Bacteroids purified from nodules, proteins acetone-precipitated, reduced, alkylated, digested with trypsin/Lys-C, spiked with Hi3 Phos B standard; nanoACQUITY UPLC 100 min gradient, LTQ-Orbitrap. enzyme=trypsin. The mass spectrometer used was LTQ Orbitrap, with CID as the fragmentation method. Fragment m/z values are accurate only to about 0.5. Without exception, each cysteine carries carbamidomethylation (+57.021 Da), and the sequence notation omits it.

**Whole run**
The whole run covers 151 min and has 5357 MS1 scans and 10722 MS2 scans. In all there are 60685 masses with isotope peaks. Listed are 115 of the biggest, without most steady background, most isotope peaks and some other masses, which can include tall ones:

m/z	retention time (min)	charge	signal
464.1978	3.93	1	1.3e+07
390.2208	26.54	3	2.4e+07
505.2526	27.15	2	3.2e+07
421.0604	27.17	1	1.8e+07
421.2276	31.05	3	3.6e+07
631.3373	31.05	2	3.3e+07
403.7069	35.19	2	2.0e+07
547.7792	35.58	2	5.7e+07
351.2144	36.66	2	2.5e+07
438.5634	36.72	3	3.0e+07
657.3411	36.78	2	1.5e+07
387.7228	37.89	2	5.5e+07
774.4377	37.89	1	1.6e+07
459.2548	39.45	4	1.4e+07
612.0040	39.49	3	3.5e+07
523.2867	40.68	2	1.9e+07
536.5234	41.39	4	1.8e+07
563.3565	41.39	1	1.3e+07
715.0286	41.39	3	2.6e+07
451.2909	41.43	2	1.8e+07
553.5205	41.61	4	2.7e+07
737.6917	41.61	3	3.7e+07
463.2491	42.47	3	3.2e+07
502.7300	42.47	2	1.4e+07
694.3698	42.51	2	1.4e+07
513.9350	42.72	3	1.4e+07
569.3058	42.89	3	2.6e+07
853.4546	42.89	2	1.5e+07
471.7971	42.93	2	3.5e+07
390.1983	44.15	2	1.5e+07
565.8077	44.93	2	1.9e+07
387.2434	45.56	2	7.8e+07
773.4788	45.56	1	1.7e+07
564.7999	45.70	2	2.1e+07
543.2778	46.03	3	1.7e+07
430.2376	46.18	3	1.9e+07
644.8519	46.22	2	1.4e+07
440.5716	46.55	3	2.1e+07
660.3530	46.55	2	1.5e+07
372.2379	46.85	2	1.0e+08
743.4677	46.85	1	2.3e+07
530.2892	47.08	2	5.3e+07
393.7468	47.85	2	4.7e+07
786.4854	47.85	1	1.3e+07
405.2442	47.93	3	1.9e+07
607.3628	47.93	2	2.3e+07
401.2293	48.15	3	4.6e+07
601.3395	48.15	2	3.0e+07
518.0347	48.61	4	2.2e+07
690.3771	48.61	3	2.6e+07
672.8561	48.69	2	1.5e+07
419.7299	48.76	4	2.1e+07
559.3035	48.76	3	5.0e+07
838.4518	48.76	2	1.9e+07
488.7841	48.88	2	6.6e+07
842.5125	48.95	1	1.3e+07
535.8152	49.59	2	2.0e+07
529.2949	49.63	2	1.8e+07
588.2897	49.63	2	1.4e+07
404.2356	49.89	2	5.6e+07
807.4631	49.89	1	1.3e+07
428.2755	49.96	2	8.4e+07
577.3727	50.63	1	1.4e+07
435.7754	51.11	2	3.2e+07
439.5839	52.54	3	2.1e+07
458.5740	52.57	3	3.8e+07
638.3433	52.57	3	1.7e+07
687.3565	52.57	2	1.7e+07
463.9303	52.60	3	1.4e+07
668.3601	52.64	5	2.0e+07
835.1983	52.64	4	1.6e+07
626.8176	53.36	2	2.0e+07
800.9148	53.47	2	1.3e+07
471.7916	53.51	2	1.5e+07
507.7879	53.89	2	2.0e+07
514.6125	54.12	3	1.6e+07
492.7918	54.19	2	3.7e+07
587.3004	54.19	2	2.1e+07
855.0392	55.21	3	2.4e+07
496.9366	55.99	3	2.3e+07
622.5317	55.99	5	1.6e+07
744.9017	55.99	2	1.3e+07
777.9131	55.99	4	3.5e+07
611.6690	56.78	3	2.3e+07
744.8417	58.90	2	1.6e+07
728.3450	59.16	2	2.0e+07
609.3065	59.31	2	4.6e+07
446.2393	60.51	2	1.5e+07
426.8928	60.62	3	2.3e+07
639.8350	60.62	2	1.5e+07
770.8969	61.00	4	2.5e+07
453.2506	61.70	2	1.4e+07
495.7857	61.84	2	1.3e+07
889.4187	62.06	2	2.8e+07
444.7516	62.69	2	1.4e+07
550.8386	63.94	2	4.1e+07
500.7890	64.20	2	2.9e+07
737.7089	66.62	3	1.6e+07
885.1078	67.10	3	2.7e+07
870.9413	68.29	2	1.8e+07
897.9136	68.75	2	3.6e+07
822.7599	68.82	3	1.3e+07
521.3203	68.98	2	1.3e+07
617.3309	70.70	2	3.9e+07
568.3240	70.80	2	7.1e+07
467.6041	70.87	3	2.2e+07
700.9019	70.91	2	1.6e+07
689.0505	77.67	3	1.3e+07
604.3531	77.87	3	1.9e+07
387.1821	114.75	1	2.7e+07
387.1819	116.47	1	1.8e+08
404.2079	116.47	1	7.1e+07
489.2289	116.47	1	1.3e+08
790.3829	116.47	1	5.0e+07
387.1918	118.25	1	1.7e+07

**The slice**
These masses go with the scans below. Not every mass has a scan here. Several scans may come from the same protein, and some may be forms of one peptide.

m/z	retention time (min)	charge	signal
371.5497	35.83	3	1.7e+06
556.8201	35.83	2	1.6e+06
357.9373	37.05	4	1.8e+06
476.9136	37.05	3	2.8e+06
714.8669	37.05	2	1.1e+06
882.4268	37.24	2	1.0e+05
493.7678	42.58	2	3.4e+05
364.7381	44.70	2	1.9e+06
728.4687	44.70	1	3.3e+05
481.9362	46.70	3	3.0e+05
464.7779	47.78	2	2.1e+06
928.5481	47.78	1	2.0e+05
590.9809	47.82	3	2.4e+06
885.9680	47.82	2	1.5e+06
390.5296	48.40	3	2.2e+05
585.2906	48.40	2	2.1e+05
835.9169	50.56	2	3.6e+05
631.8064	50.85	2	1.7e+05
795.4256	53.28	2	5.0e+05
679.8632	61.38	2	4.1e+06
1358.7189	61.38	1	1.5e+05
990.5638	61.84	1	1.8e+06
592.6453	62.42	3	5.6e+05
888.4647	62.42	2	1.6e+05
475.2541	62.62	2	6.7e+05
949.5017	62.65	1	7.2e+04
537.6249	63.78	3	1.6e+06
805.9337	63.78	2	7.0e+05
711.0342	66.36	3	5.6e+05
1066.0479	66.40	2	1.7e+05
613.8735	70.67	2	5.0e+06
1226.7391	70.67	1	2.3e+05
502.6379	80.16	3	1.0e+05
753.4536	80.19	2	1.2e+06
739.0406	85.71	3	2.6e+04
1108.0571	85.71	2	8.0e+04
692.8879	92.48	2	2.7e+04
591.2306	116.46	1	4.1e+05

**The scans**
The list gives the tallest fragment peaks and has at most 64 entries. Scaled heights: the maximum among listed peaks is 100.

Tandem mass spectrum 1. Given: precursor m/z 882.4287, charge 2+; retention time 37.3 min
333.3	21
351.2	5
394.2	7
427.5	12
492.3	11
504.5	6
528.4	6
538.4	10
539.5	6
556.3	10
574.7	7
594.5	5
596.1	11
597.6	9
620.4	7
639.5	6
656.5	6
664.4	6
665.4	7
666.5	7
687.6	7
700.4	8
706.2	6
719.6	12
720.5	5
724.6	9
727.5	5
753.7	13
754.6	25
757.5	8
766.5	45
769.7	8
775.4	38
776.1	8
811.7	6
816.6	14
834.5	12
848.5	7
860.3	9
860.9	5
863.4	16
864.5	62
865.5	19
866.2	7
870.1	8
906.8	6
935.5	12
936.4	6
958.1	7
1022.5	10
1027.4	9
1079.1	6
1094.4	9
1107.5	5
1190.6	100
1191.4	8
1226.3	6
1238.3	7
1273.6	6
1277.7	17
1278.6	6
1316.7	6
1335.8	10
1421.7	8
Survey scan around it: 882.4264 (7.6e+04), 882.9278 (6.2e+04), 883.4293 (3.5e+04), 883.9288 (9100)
Call: TIQSGSPASTDVQETSR (confidence 99%)
From: Uncharacterized protein (DLJ82_1659, A0A2Z4YDD6)
Peak labels: {"492.3": "y4", "538.4": "y10-H2O++", "556.3": "b6-H2O", "596.1": "y11++", "620.4": "y5", "639.5": "y12++", "719.6": "y6", "720.5": "y6 isotope", "766.5": "y15-H2O++", "775.4": "y15++", "834.5": "y7", "935.5": "y8", "936.4": "y8 isotope", "1022.5": "y9", "1190.6": "y11", "1191.4": "y11 isotope", "1277.7": "y12", "1278.6": "y12 isotope", "1316.7": "y13-H2O", "1421.7": "y14"}

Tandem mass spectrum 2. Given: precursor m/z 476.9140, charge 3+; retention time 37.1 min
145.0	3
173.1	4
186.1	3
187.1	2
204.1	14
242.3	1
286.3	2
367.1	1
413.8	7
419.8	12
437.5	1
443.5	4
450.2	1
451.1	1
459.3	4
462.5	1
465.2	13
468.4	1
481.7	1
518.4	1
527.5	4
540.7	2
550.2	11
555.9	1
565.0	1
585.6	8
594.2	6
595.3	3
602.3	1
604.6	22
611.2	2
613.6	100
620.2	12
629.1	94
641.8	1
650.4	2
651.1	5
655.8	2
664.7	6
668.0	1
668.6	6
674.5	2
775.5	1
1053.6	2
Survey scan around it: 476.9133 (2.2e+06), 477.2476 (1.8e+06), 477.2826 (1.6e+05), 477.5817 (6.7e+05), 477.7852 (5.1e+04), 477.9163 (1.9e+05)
Call: TASAHWTGGLKDGK (confidence 99%)
From: OsmC family peroxiredoxin (BA011_17215, A0A1B1CC61)
Peak labels: {"145.0": "a2", "173.1": "b2", "186.1": "y2-H2O", "204.1": "y2", "419.8": "y12+++", "443.5": "y13+++", "550.2": "y10++", "585.6": "y11++", "604.6": "b12-H2O++", "613.6": "b12++", "620.2": "y12-H2O++ or y12-NH3++", "629.1": "y12++", "664.7": "y13++", "674.5": "y7", "775.5": "y8"}

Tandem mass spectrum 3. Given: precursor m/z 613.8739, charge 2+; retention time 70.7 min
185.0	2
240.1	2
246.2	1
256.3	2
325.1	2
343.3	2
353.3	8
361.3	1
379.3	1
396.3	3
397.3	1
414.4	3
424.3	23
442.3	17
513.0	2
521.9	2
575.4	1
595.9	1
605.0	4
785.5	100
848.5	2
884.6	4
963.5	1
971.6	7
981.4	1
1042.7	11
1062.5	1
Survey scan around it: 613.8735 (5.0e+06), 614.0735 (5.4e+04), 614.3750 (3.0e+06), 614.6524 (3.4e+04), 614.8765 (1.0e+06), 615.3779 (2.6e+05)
Call: ALASVPITLDVK (confidence 99%)
From: OsmC family peroxiredoxin (BA011_17215, A0A1B1CC61)
Peak labels: {"246.2": "y2", "361.3": "y3", "414.4": "a5", "424.3": "b5-H2O", "442.3": "b5", "513.0": "y10-H2O++", "521.9": "y10++", "575.4": "y5", "605.0": "parent-H2O++", "785.5": "y7", "848.5": "b9-H2O", "884.6": "y8", "971.6": "y9", "1042.7": "y10"}

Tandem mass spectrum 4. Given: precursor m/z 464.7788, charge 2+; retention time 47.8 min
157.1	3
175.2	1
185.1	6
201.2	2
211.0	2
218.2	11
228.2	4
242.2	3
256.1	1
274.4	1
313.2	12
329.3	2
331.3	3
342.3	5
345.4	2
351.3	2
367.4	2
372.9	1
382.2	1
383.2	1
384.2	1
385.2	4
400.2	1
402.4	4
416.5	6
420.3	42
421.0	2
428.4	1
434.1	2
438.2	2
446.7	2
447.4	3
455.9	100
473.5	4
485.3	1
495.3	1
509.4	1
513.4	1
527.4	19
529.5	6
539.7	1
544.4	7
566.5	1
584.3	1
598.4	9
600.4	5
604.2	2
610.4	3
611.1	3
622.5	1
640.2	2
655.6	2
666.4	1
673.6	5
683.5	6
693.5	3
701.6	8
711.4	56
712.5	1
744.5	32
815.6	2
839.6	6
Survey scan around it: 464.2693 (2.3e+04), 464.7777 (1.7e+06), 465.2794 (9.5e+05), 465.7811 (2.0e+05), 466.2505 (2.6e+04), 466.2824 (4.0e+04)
Call: LAAEAAALKA (confidence 99%)
From: 2-dehydro-3-deoxy-phosphogluconate aldolase (GR204_17795, A0A6P0B8T8)
Peak labels: {"157.1": "a2", "185.1": "b2", "218.2": "y2", "228.2": "a3", "313.2": "y3-H2O", "331.3": "y3", "402.4": "y4", "420.3": "b9++", "455.9": "parent-H2O++", "473.5": "y5", "527.4": "b6", "544.4": "y6", "598.4": "b7", "655.6": "y7-H2O", "673.6": "y7", "683.5": "a8", "693.5": "b8-H2O", "711.4": "b8", "712.5": "b8 isotope", "744.5": "y8", "815.6": "y9", "839.6": "b9"}

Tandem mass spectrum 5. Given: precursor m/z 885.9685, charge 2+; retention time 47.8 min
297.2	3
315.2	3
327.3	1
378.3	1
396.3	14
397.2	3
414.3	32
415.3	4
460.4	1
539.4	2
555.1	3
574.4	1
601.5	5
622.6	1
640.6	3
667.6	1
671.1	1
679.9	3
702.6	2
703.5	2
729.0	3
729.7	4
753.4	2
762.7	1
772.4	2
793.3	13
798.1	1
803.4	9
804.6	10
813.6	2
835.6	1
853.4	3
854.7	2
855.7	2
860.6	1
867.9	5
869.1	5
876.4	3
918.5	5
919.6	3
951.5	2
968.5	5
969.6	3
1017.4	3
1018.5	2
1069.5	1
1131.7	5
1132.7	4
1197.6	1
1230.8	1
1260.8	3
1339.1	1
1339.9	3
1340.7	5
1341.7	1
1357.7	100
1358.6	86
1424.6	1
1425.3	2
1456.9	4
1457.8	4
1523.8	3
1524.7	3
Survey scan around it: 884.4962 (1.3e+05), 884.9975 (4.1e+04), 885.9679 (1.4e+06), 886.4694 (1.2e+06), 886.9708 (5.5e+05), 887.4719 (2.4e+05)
Call: GEKVPENVDTGANLVTK (confidence 99%)
From: Periplasmic binding protein domain family protein (DLJ82_3494, A0A2Z4YLW3)
Peak labels: {"297.2": "b3-H2O", "315.2": "b3", "396.3": "b4-H2O", "414.3": "b4", "415.3": "b4 isotope", "574.4": "y5", "729.0": "y14++", "793.3": "y15++", "803.4": "y8", "804.6": "b16-NH3++", "853.4": "b8", "918.5": "y9", "919.6": "y9 isotope", "951.5": "b9-NH3", "968.5": "b9", "969.6": "b9 isotope", "1017.4": "y10", "1018.5": "y10 isotope", "1069.5": "b10", "1131.7": "y11", "1132.7": "y11 isotope", "1197.6": "b12", "1260.8": "y12", "1340.7": "y13-NH3", "1341.7": "y13-NH3 isotope", "1357.7": "y13", "1358.6": "y13 isotope", "1523.8": "b15", "1524.7": "b15 isotope"}

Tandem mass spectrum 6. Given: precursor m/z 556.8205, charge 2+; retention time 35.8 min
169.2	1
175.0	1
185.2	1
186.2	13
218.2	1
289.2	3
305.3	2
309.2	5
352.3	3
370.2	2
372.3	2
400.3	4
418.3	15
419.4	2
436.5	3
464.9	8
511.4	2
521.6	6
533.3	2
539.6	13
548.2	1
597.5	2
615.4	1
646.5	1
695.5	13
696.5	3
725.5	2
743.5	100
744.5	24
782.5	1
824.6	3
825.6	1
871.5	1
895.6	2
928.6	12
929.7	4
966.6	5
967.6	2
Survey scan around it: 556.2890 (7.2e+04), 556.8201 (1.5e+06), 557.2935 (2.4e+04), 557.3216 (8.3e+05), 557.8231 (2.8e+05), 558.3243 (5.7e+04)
Call: ALGKPIDEAAK (confidence 99%)
From: Periplasmic binding protein domain family protein (DLJ82_3494, A0A2Z4YLW3)
Peak labels: {"218.2": "y2", "289.2": "y3", "352.3": "b4-H2O", "372.3": "y7++", "400.3": "y4-H2O", "418.3": "y4", "419.4": "y4 isotope", "436.5": "y8++", "464.9": "y9++", "521.6": "y10++", "695.5": "b7", "696.5": "b7 isotope", "743.5": "y7", "744.5": "y7 isotope", "824.6": "b8", "825.6": "b8 isotope", "895.6": "b9", "928.6": "y9", "929.7": "y9 isotope", "966.6": "b10", "967.6": "b10 isotope"}

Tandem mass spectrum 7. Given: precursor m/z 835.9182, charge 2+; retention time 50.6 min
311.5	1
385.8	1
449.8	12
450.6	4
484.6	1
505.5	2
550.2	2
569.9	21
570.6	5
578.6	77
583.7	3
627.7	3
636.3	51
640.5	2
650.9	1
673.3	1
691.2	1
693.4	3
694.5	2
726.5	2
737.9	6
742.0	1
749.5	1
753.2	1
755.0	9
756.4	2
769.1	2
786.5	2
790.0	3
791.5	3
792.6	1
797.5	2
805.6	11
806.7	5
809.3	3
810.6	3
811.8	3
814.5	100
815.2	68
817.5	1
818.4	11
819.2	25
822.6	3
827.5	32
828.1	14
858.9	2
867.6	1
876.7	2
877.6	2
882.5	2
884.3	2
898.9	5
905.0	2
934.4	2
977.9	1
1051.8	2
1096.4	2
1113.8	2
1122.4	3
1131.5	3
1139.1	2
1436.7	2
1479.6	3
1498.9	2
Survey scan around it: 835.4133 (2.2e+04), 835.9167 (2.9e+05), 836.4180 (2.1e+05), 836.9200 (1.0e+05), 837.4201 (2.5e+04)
Call: no confident match

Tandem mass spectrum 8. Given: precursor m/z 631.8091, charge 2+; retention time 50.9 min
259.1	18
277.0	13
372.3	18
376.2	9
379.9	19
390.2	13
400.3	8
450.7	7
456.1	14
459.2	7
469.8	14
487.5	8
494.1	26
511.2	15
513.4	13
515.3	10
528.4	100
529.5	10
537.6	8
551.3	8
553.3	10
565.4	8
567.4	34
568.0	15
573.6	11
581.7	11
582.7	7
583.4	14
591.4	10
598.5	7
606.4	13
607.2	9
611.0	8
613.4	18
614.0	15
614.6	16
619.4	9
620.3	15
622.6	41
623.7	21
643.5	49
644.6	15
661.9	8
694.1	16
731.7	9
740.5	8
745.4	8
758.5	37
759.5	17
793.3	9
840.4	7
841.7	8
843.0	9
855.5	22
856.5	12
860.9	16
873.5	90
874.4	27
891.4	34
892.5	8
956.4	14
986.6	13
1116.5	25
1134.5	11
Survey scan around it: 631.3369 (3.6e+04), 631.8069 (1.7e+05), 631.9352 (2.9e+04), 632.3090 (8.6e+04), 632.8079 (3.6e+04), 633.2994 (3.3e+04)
Call: [+42.0106]-SFIDDDRPQK (confidence 95%)
From: DUF1192 domain-containing protein (CUJ84_Chr003986, A0A2K9Z7W4)
Peak labels: {"277.0": "b2", "372.3": "y3", "379.9": "y6++", "390.2": "b3", "528.4": "y4", "529.5": "y4 isotope", "567.4": "y9++", "620.3": "b5", "622.6": "parent-H2O++", "643.5": "y5", "644.6": "y5 isotope", "740.5": "y6-H2O", "758.5": "y6", "759.5": "y6 isotope", "855.5": "y7-H2O", "856.5": "y7-H2O isotope", "873.5": "y7", "874.4": "y7 isotope", "891.4": "b7", "892.5": "b7 isotope", "986.6": "y8", "1116.5": "b9"}

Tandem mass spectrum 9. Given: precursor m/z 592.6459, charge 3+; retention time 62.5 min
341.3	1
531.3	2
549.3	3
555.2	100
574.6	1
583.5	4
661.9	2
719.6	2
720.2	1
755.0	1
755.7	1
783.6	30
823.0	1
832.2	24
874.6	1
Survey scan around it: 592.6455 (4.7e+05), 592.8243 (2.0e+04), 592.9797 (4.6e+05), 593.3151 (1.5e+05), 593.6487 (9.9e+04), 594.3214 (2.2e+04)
Call: IPGADEATFTELANKAK (confidence 99%)
From: OsmC family peroxiredoxin (BA011_17215, A0A1B1CC61)
Peak labels: {"555.2": "y16+++", "583.5": "b6", "783.6": "y15++", "832.2": "y16++", "874.6": "y8"}

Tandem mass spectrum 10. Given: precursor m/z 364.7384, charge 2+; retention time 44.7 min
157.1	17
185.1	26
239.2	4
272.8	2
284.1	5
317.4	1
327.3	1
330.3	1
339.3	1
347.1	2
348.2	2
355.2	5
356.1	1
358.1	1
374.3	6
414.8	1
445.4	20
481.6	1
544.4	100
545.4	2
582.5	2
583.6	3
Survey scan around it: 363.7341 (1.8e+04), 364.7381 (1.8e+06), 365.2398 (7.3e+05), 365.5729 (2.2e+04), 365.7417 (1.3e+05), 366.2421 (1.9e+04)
Call: ALVAGGLK (confidence 99%)
From: 2-dehydro-3-deoxy-phosphogluconate aldolase (GR204_17795, A0A6P0B8T8)
Peak labels: {"157.1": "a2", "185.1": "b2", "284.1": "b3", "355.2": "b4", "356.1": "b4 isotope", "374.3": "y4", "445.4": "y5", "544.4": "y6", "545.4": "y6 isotope"}

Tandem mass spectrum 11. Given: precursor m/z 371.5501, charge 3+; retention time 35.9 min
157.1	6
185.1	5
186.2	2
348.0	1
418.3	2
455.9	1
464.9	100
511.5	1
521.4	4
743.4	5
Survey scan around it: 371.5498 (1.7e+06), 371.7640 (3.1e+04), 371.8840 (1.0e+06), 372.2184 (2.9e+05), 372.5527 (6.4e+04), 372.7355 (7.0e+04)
The same neutral mass as scan 6, in a different charge state and at about the same time. Recurring here: scan 6's y4, y7, y9++ and y10++.
Call: ALGKPIDEAAK (confidence 90%)
From: Periplasmic binding protein domain family protein (DLJ82_3494, A0A2Z4YLW3)
Peak labels: {"157.1": "a2", "185.1": "b2", "418.3": "y4", "464.9": "y9++", "521.4": "y10++", "743.4": "y7"}

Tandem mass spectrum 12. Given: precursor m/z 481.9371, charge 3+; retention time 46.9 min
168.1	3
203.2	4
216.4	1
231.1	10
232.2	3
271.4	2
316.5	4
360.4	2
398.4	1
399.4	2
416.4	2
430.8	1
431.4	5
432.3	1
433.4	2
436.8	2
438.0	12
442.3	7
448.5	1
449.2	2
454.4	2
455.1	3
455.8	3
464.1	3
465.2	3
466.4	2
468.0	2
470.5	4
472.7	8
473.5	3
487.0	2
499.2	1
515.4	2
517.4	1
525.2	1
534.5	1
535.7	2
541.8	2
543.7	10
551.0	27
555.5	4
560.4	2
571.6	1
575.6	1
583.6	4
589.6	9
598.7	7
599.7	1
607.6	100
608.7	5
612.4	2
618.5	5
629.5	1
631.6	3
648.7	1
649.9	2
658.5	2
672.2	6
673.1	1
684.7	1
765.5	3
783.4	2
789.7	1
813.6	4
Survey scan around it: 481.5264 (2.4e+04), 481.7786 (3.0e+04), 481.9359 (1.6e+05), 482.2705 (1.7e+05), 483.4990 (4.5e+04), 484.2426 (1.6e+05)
Call: TEIARLEAEAGRK (confidence 99%)
From: DUF1192 domain-containing protein (CUJ84_Chr003986, A0A2K9Z7W4)
Peak labels: {"203.2": "a2", "231.1": "b2", "360.4": "y3", "431.4": "y4", "432.3": "y4 isotope", "515.4": "y9++", "551.0": "y10++", "607.6": "y11++", "631.6": "y6", "672.2": "y12++", "813.6": "b7"}

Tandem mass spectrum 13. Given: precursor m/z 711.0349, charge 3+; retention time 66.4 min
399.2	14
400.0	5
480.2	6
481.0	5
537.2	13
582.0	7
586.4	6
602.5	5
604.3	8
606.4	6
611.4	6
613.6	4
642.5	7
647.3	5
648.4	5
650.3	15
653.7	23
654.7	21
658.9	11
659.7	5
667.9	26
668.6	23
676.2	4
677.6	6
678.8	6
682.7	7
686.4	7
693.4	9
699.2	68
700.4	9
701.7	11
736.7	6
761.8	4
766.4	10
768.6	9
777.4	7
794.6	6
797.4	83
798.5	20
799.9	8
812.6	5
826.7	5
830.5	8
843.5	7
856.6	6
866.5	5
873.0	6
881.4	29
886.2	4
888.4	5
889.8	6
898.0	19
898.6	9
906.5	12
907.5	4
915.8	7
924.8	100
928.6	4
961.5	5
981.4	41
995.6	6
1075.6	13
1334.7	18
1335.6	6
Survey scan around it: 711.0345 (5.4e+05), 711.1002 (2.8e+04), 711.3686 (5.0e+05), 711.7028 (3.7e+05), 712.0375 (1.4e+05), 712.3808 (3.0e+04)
Call: GLISTQSGALKDYPYGFASR (confidence 99%)
From: OsmC family peroxiredoxin (BA011_17215, A0A1B1CC61)
Peak labels: {"399.2": "y7++", "537.2": "y5", "586.4": "b12++", "602.5": "y10++", "658.9": "y11++ or b13-H2O++", "667.9": "b13++", "700.4": "y6", "766.4": "y14++", "797.4": "y7", "798.5": "y7 isotope", "830.5": "y15++", "881.4": "y16++", "924.8": "y17++", "928.6": "b10", "981.4": "y18++", "1075.6": "y9", "1334.7": "b13", "1335.6": "b13 isotope"}

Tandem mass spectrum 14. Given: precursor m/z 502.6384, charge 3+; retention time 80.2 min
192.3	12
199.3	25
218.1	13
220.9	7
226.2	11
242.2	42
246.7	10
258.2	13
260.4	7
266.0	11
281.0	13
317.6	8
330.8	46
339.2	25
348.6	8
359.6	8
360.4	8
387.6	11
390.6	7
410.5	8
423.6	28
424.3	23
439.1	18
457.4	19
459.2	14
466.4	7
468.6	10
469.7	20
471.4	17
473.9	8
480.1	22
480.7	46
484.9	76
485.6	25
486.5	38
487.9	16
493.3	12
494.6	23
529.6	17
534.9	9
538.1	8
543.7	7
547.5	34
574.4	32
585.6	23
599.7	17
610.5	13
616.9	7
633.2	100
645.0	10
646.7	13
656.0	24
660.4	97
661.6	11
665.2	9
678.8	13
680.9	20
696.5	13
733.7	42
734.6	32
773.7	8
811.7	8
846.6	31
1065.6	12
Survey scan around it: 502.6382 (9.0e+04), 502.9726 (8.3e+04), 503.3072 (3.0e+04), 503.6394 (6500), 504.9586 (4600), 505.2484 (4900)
Call: LQPVVPVLIVDDAK (confidence 99%)
From: 2-dehydro-3-deoxy-phosphogluconate aldolase (GR204_17795, A0A6P0B8T8)
Peak labels: {"242.2": "b2", "330.8": "y6++", "339.2": "b3", "387.6": "y7++", "410.5": "a4", "471.4": "b9-H2O++", "480.7": "b9++", "534.9": "y10++", "547.5": "y5", "633.2": "y12++", "645.0": "b12++", "660.4": "y6", "661.6": "y6 isotope", "846.6": "b8"}

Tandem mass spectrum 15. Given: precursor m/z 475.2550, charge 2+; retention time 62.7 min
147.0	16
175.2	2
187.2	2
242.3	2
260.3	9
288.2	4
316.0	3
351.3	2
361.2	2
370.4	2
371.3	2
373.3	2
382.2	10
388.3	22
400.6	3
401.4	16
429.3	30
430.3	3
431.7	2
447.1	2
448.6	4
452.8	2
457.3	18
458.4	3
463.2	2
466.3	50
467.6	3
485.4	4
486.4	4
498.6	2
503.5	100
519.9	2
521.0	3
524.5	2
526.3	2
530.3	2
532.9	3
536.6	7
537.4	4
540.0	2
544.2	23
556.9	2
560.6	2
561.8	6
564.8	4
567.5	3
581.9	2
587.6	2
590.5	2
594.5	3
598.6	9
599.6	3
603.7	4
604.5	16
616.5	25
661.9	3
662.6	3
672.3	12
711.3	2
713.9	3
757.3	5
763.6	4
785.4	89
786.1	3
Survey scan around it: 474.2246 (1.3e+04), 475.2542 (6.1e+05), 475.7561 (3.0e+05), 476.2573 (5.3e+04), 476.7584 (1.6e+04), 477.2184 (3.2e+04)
Call: EGFLDQIK (confidence 95%)
From: Periplasmic binding protein domain family protein (DLJ82_3494, A0A2Z4YLW3)
Peak labels: {"147.0": "y1", "260.3": "y2", "316.0": "b3-H2O", "382.2": "y6++", "388.3": "y3", "429.3": "b4-H2O", "430.3": "b4-H2O isotope", "466.3": "parent-H2O++", "485.4": "y4-H2O", "503.5": "y4", "544.2": "b5-H2O", "616.5": "y5", "672.3": "b6-H2O", "763.6": "y6", "785.4": "b7-H2O"}

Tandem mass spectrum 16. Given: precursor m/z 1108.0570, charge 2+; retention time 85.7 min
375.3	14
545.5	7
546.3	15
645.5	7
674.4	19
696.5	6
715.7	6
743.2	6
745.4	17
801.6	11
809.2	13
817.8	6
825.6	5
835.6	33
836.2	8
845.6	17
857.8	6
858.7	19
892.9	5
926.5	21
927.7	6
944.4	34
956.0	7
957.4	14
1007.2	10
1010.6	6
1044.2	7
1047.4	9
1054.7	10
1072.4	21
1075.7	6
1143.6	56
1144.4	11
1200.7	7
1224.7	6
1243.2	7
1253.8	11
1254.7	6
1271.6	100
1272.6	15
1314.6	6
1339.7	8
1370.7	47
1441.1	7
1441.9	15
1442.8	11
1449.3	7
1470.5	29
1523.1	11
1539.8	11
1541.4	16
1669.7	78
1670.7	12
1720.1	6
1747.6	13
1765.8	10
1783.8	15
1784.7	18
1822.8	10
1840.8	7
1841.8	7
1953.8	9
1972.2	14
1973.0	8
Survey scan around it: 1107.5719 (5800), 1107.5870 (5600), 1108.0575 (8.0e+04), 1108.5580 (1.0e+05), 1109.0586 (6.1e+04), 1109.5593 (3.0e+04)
Call: TTVEDPMAVQGEVLAEIGMPK (confidence 99%)
From: Peptidase M3 (A4U53_12505, A0A179C115)
Peak labels: {"375.3": "y3", "545.5": "y5", "546.3": "b5", "674.4": "y6", "745.4": "y7", "835.6": "y16++", "845.6": "b8", "858.7": "y8", "892.9": "y17++", "926.5": "b9-H2O", "944.4": "b9", "957.4": "y9", "1007.2": "y19++", "1072.4": "b10", "1143.6": "y11", "1144.4": "y11 isotope", "1271.6": "y12", "1272.6": "y12 isotope", "1339.7": "b13-H2O", "1370.7": "y13", "1441.9": "y14", "1442.8": "y14 isotope", "1470.5": "b14", "1669.7": "y16", "1765.8": "b17-H2O", "1783.8": "b17", "1784.7": "b17 isotope", "1822.8": "b18-H2O", "1840.8": "b18", "1841.8": "b18 isotope", "1953.8": "b19-H2O"}

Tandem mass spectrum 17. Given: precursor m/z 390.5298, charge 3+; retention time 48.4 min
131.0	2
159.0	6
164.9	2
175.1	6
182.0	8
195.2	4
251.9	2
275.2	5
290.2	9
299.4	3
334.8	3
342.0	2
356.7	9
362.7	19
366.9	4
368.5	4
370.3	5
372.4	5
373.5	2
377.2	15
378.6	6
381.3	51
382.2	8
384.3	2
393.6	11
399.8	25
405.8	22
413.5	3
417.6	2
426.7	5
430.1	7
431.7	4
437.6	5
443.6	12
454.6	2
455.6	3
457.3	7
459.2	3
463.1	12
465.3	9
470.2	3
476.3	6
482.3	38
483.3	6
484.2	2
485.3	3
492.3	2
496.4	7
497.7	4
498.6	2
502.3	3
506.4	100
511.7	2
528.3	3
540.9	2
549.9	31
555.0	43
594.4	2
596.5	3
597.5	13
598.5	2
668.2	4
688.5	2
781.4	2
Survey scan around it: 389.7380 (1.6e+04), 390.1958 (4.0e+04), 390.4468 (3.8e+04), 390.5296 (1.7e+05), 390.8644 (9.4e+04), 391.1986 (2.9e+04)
Call: ASWHADIVDR (confidence 99%)
From: 6,7-dimethyl-8-ribityllumazine synthase (A4A59_014275, A0ACD5EZN5)
Peak labels: {"175.1": "y1", "290.2": "y2", "334.8": "b6++", "482.3": "b4", "483.3": "b4 isotope", "502.3": "y4", "506.4": "y8++", "549.9": "y9++", "668.2": "b6", "688.5": "y6", "781.4": "b7"}

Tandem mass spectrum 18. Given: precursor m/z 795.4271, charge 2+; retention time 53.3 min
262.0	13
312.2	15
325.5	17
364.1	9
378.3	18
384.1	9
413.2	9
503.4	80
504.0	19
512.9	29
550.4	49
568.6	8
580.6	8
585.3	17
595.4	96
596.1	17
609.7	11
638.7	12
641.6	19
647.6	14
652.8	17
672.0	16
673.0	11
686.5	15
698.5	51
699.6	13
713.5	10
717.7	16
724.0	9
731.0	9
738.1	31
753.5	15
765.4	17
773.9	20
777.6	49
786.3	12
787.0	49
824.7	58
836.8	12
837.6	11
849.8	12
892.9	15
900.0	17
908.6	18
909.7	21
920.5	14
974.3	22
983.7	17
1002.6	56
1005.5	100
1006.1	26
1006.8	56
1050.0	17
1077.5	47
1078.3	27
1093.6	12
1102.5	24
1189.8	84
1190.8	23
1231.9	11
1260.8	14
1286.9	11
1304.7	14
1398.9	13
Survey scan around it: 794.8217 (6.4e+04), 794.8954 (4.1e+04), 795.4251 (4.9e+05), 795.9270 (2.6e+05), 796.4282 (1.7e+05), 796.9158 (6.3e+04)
Call: AGSANPSPPIGPALGQR (confidence 80%)
From: Large ribosomal subunit protein uL11 (rplK, B5ZYS3), if the peptide is right
Peak labels: {"503.4": "y10++", "585.3": "b7", "595.4": "y12++", "641.6": "y6", "698.5": "y7", "699.6": "y7 isotope", "908.6": "y9", "1005.5": "y10", "1189.8": "y12", "1190.8": "y12 isotope", "1398.9": "b16-NH3"}

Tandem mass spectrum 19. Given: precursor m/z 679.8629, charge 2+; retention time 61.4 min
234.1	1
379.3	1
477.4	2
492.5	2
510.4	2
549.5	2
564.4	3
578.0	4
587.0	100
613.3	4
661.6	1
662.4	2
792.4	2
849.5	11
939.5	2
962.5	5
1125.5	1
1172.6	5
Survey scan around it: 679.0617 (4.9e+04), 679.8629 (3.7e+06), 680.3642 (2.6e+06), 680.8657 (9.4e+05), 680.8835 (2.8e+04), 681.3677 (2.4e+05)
Call: SVPIIGIDSGADSK (confidence 99%)
From: Periplasmic binding protein domain family protein (DLJ82_3494, A0A2Z4YLW3)
Peak labels: {"234.1": "y2", "379.3": "b4-H2O", "477.4": "y5", "510.4": "b5", "564.4": "y6", "578.0": "y12-H2O++", "587.0": "y12++", "792.4": "y8", "849.5": "y9", "939.5": "b10", "962.5": "y10", "1125.5": "b12", "1172.6": "y12"}

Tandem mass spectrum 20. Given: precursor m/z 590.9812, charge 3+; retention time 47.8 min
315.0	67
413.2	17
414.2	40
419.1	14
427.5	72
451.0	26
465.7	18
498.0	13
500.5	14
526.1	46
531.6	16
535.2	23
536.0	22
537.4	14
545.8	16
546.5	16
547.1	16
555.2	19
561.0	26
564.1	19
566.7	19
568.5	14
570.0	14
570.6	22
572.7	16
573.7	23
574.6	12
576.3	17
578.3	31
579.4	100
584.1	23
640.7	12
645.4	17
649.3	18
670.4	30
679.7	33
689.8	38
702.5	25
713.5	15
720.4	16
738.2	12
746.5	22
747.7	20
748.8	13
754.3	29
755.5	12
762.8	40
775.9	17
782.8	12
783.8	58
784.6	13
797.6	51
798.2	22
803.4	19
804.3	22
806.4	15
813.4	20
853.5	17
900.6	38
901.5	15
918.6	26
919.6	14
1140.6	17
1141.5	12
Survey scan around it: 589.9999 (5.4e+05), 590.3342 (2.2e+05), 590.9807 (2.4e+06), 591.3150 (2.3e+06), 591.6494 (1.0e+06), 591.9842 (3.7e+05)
The same neutral mass as scan 5, at another charge and at about the same time. Recurring here: that scan's b3, b4, b8, y8 and y9.
Call: GEKVPENVDTGANLVTK (confidence 99%)
From: Periplasmic binding protein domain family protein (DLJ82_3494, A0A2Z4YLW3)
Peak labels: {"315.0": "b3", "414.2": "b4", "427.5": "b8++", "535.2": "b10++", "564.1": "b11++", "645.4": "y6", "679.7": "y13++", "702.5": "y7", "754.3": "b7", "755.5": "b7 isotope", "762.8": "b15++", "803.4": "y8", "853.5": "b8", "918.6": "y9", "919.6": "y9 isotope"}

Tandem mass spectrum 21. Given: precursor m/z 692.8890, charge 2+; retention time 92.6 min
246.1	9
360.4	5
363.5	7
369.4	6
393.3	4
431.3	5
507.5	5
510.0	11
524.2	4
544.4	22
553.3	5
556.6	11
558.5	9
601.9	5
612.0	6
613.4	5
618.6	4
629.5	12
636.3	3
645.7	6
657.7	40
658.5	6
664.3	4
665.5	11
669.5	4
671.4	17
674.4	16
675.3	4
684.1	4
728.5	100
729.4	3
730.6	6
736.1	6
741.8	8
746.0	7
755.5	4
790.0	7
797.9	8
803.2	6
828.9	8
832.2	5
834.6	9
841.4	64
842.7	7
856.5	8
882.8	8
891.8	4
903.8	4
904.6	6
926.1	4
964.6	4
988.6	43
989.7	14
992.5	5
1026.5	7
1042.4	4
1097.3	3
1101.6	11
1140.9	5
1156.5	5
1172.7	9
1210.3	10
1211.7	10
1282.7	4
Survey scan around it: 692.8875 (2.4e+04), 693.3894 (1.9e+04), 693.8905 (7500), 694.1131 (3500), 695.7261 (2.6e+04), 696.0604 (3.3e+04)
Call: LVALFLGDYFAR (confidence 99%)
From: Peptidase M3 (A4U53_12505, A0A179C115)
Peak labels: {"246.1": "y2", "369.4": "a4", "393.3": "y3", "544.4": "b5", "556.6": "y4", "629.5": "a6", "657.7": "b6", "658.5": "b6 isotope", "671.4": "y5", "684.1": "parent-H2O++", "728.5": "y6", "729.4": "y6 isotope", "841.4": "y7", "988.6": "y8", "989.7": "y8 isotope", "992.5": "b9", "1101.6": "y9", "1172.7": "y10"}

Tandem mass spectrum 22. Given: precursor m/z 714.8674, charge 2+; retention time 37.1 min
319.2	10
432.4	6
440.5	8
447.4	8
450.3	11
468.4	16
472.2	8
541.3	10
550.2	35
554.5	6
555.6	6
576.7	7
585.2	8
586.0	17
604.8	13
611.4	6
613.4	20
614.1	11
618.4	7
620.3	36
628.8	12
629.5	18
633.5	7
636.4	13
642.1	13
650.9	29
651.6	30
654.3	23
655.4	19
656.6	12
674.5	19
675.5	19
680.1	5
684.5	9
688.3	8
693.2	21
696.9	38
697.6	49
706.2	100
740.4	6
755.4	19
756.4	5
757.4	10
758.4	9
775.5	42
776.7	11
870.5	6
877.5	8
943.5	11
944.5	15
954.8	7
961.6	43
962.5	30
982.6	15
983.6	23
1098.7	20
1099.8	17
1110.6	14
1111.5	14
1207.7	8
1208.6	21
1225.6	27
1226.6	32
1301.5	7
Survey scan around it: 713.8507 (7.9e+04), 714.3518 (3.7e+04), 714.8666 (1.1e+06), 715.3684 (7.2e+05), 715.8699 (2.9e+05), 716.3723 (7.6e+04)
Same neutral mass as scan 2, in a different charge state and at about the same time. The peaks in common include that scan's b12++, y7, y8, y10++ and y12++.
Call: TASAHWTGGLKDGK (confidence 99%)
From: OsmC family peroxiredoxin (BA011_17215, A0A1B1CC61)
Peak labels: {"319.2": "y3", "447.4": "y4", "468.4": "b5", "472.2": "y9-H2O++", "550.2": "y10++", "613.4": "b12++", "628.8": "y12++", "636.4": "b6-H2O", "654.3": "b6", "674.5": "y7", "706.2": "parent-H2O++", "755.4": "b7", "756.4": "b7 isotope", "757.4": "y8-H2O", "775.5": "y8", "944.5": "y9-NH3", "961.6": "y9", "962.5": "y9 isotope", "982.6": "b10", "1098.7": "y10", "1099.8": "y10 isotope", "1110.6": "b11", "1208.6": "b12-NH3", "1225.6": "b12"}

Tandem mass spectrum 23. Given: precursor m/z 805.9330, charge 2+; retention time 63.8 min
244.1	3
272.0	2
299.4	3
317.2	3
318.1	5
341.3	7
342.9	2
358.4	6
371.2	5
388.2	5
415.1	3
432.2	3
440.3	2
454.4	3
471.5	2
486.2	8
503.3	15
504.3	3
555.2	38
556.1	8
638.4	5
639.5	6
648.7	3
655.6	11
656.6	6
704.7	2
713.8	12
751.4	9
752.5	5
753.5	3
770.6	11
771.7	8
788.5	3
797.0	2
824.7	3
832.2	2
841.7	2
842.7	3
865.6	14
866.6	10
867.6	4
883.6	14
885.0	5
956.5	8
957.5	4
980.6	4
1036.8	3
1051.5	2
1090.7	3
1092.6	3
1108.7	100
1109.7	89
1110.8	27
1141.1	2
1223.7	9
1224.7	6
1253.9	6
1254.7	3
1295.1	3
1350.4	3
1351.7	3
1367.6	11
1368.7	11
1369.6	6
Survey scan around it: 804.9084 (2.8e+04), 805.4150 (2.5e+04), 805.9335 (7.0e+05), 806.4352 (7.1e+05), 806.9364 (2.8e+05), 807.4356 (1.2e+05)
Call: ANMADPKIDALLNPK (confidence 99%)
From: Periplasmic binding protein domain family protein (DLJ82_3494, A0A2Z4YLW3)
Peak labels: {"244.1": "y2", "317.2": "b3", "341.3": "y3-NH3", "358.4": "y3", "371.2": "b4-NH3", "388.2": "b4", "454.4": "y4-NH3", "471.5": "y4", "486.2": "b5-NH3", "503.3": "b5", "504.3": "b5 isotope", "555.2": "y10++", "638.4": "y6-NH3", "655.6": "y6", "713.8": "y13++", "770.6": "y7 or y14++", "797.0": "parent-H2O++", "865.6": "y8-H2O", "883.6": "y8", "956.5": "b9", "957.5": "b9 isotope", "1090.7": "y10-H2O", "1108.7": "y10", "1109.7": "y10 isotope", "1223.7": "y11", "1224.7": "y11 isotope", "1367.6": "b13", "1368.7": "b13 isotope"}

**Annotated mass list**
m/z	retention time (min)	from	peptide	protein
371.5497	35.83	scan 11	ALGKPIDEAAK	Periplasmic binding protein domain family protein (A0A2Z4YLW3)
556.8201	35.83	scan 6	ALGKPIDEAAK	Periplasmic binding protein domain family protein (A0A2Z4YLW3)
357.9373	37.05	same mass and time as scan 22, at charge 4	TASAHWTGGLKDGK	OsmC family peroxiredoxin (A0A1B1CC61)
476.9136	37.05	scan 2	TASAHWTGGLKDGK	OsmC family peroxiredoxin (A0A1B1CC61)
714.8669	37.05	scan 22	TASAHWTGGLKDGK	OsmC family peroxiredoxin (A0A1B1CC61)
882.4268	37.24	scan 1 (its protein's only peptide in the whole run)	TIQSGSPASTDVQETSR	Uncharacterized protein (A0A2Z4YDD6) (rests on one peptide)
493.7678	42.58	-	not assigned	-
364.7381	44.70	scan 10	ALVAGGLK	2-dehydro-3-deoxy-phosphogluconate aldolase (A0A6P0B8T8)
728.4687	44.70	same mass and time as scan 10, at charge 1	ALVAGGLK	2-dehydro-3-deoxy-phosphogluconate aldolase (A0A6P0B8T8)
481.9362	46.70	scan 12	TEIARLEAEAGRK	DUF1192 domain-containing protein (A0A2K9Z7W4)
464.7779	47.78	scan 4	LAAEAAALKA	2-dehydro-3-deoxy-phosphogluconate aldolase (A0A6P0B8T8)
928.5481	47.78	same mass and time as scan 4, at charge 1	LAAEAAALKA	2-dehydro-3-deoxy-phosphogluconate aldolase (A0A6P0B8T8)
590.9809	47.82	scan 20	GEKVPENVDTGANLVTK	Periplasmic binding protein domain family protein (A0A2Z4YLW3)
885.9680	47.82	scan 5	GEKVPENVDTGANLVTK	Periplasmic binding protein domain family protein (A0A2Z4YLW3)
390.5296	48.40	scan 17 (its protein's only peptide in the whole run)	ASWHADIVDR	6,7-dimethyl-8-ribityllumazine synthase (A0ACD5EZN5) (rests on one peptide)
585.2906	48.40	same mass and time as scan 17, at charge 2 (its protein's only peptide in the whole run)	ASWHADIVDR	6,7-dimethyl-8-ribityllumazine synthase (A0ACD5EZN5) (rests on one peptide)
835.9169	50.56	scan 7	not assigned	-
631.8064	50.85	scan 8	[+42.0106]-SFIDDDRPQK	DUF1192 domain-containing protein (A0A2K9Z7W4)
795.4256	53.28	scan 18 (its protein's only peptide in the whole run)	AGSANPSPPIGPALGQR (uncertain)	rplK, if the peptide is right (rests on one peptide)
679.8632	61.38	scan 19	SVPIIGIDSGADSK	Periplasmic binding protein domain family protein (A0A2Z4YLW3)
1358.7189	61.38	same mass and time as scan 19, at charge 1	SVPIIGIDSGADSK	Periplasmic binding protein domain family protein (A0A2Z4YLW3)
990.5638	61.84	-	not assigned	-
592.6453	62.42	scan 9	IPGADEATFTELANKAK	OsmC family peroxiredoxin (A0A1B1CC61)
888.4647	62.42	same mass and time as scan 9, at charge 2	IPGADEATFTELANKAK	OsmC family peroxiredoxin (A0A1B1CC61)
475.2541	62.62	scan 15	EGFLDQIK	Periplasmic binding protein domain family protein (A0A2Z4YLW3)
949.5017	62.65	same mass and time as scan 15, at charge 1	EGFLDQIK	Periplasmic binding protein domain family protein (A0A2Z4YLW3)
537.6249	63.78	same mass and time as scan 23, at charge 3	ANMADPKIDALLNPK	Periplasmic binding protein domain family protein (A0A2Z4YLW3)
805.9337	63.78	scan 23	ANMADPKIDALLNPK	Periplasmic binding protein domain family protein (A0A2Z4YLW3)
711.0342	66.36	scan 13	GLISTQSGALKDYPYGFASR	OsmC family peroxiredoxin (A0A1B1CC61)
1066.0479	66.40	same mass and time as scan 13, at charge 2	GLISTQSGALKDYPYGFASR	OsmC family peroxiredoxin (A0A1B1CC61)
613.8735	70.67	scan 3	ALASVPITLDVK	OsmC family peroxiredoxin (A0A1B1CC61)
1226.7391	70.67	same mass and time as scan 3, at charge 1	ALASVPITLDVK	OsmC family peroxiredoxin (A0A1B1CC61)
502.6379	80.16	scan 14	LQPVVPVLIVDDAK	2-dehydro-3-deoxy-phosphogluconate aldolase (A0A6P0B8T8)
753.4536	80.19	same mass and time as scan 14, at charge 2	LQPVVPVLIVDDAK	2-dehydro-3-deoxy-phosphogluconate aldolase (A0A6P0B8T8)
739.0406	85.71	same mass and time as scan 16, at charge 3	TTVEDPMAVQGEVLAEIGMPK	Peptidase M3 (A0A179C115)
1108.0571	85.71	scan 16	TTVEDPMAVQGEVLAEIGMPK	Peptidase M3 (A0A179C115)
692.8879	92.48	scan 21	LVALFLGDYFAR	Peptidase M3 (A0A179C115)
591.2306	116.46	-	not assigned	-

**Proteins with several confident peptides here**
- Scans 2, 3, 9, 13 and 22: 4 peptides of OsmC family peroxiredoxin (BA011_17215, A0A1B1CC61). These scans cover residues 6-39, 106-122 and 130-141 of its 143 residues.
- Scans 4, 10 and 14: 3 peptides of 2-dehydro-3-deoxy-phosphogluconate aldolase (GR204_17795, A0A6P0B8T8). These scans cover residues 14-27, 35-42 and 203-212 of its 212 residues.
- Scans 5, 6, 11, 15, 19, 20 and 23: 5 peptides of Periplasmic binding protein domain family protein (DLJ82_3494, A0A2Z4YLW3). These scans cover residues 105-129, 182-189 and 296-327 of its 329 residues.
- Scans 8 and 12: 2 peptides of DUF1192 domain-containing protein (CUJ84_Chr003986, A0A2K9Z7W4). These scans cover residues 2-11 and 38-50 of its 63 residues.
- Scans 16 and 21: 2 peptides of Peptidase M3 (A4U53_12505, A0A179C115). These scans cover residues 409-420 and 573-593 of its 695 residues.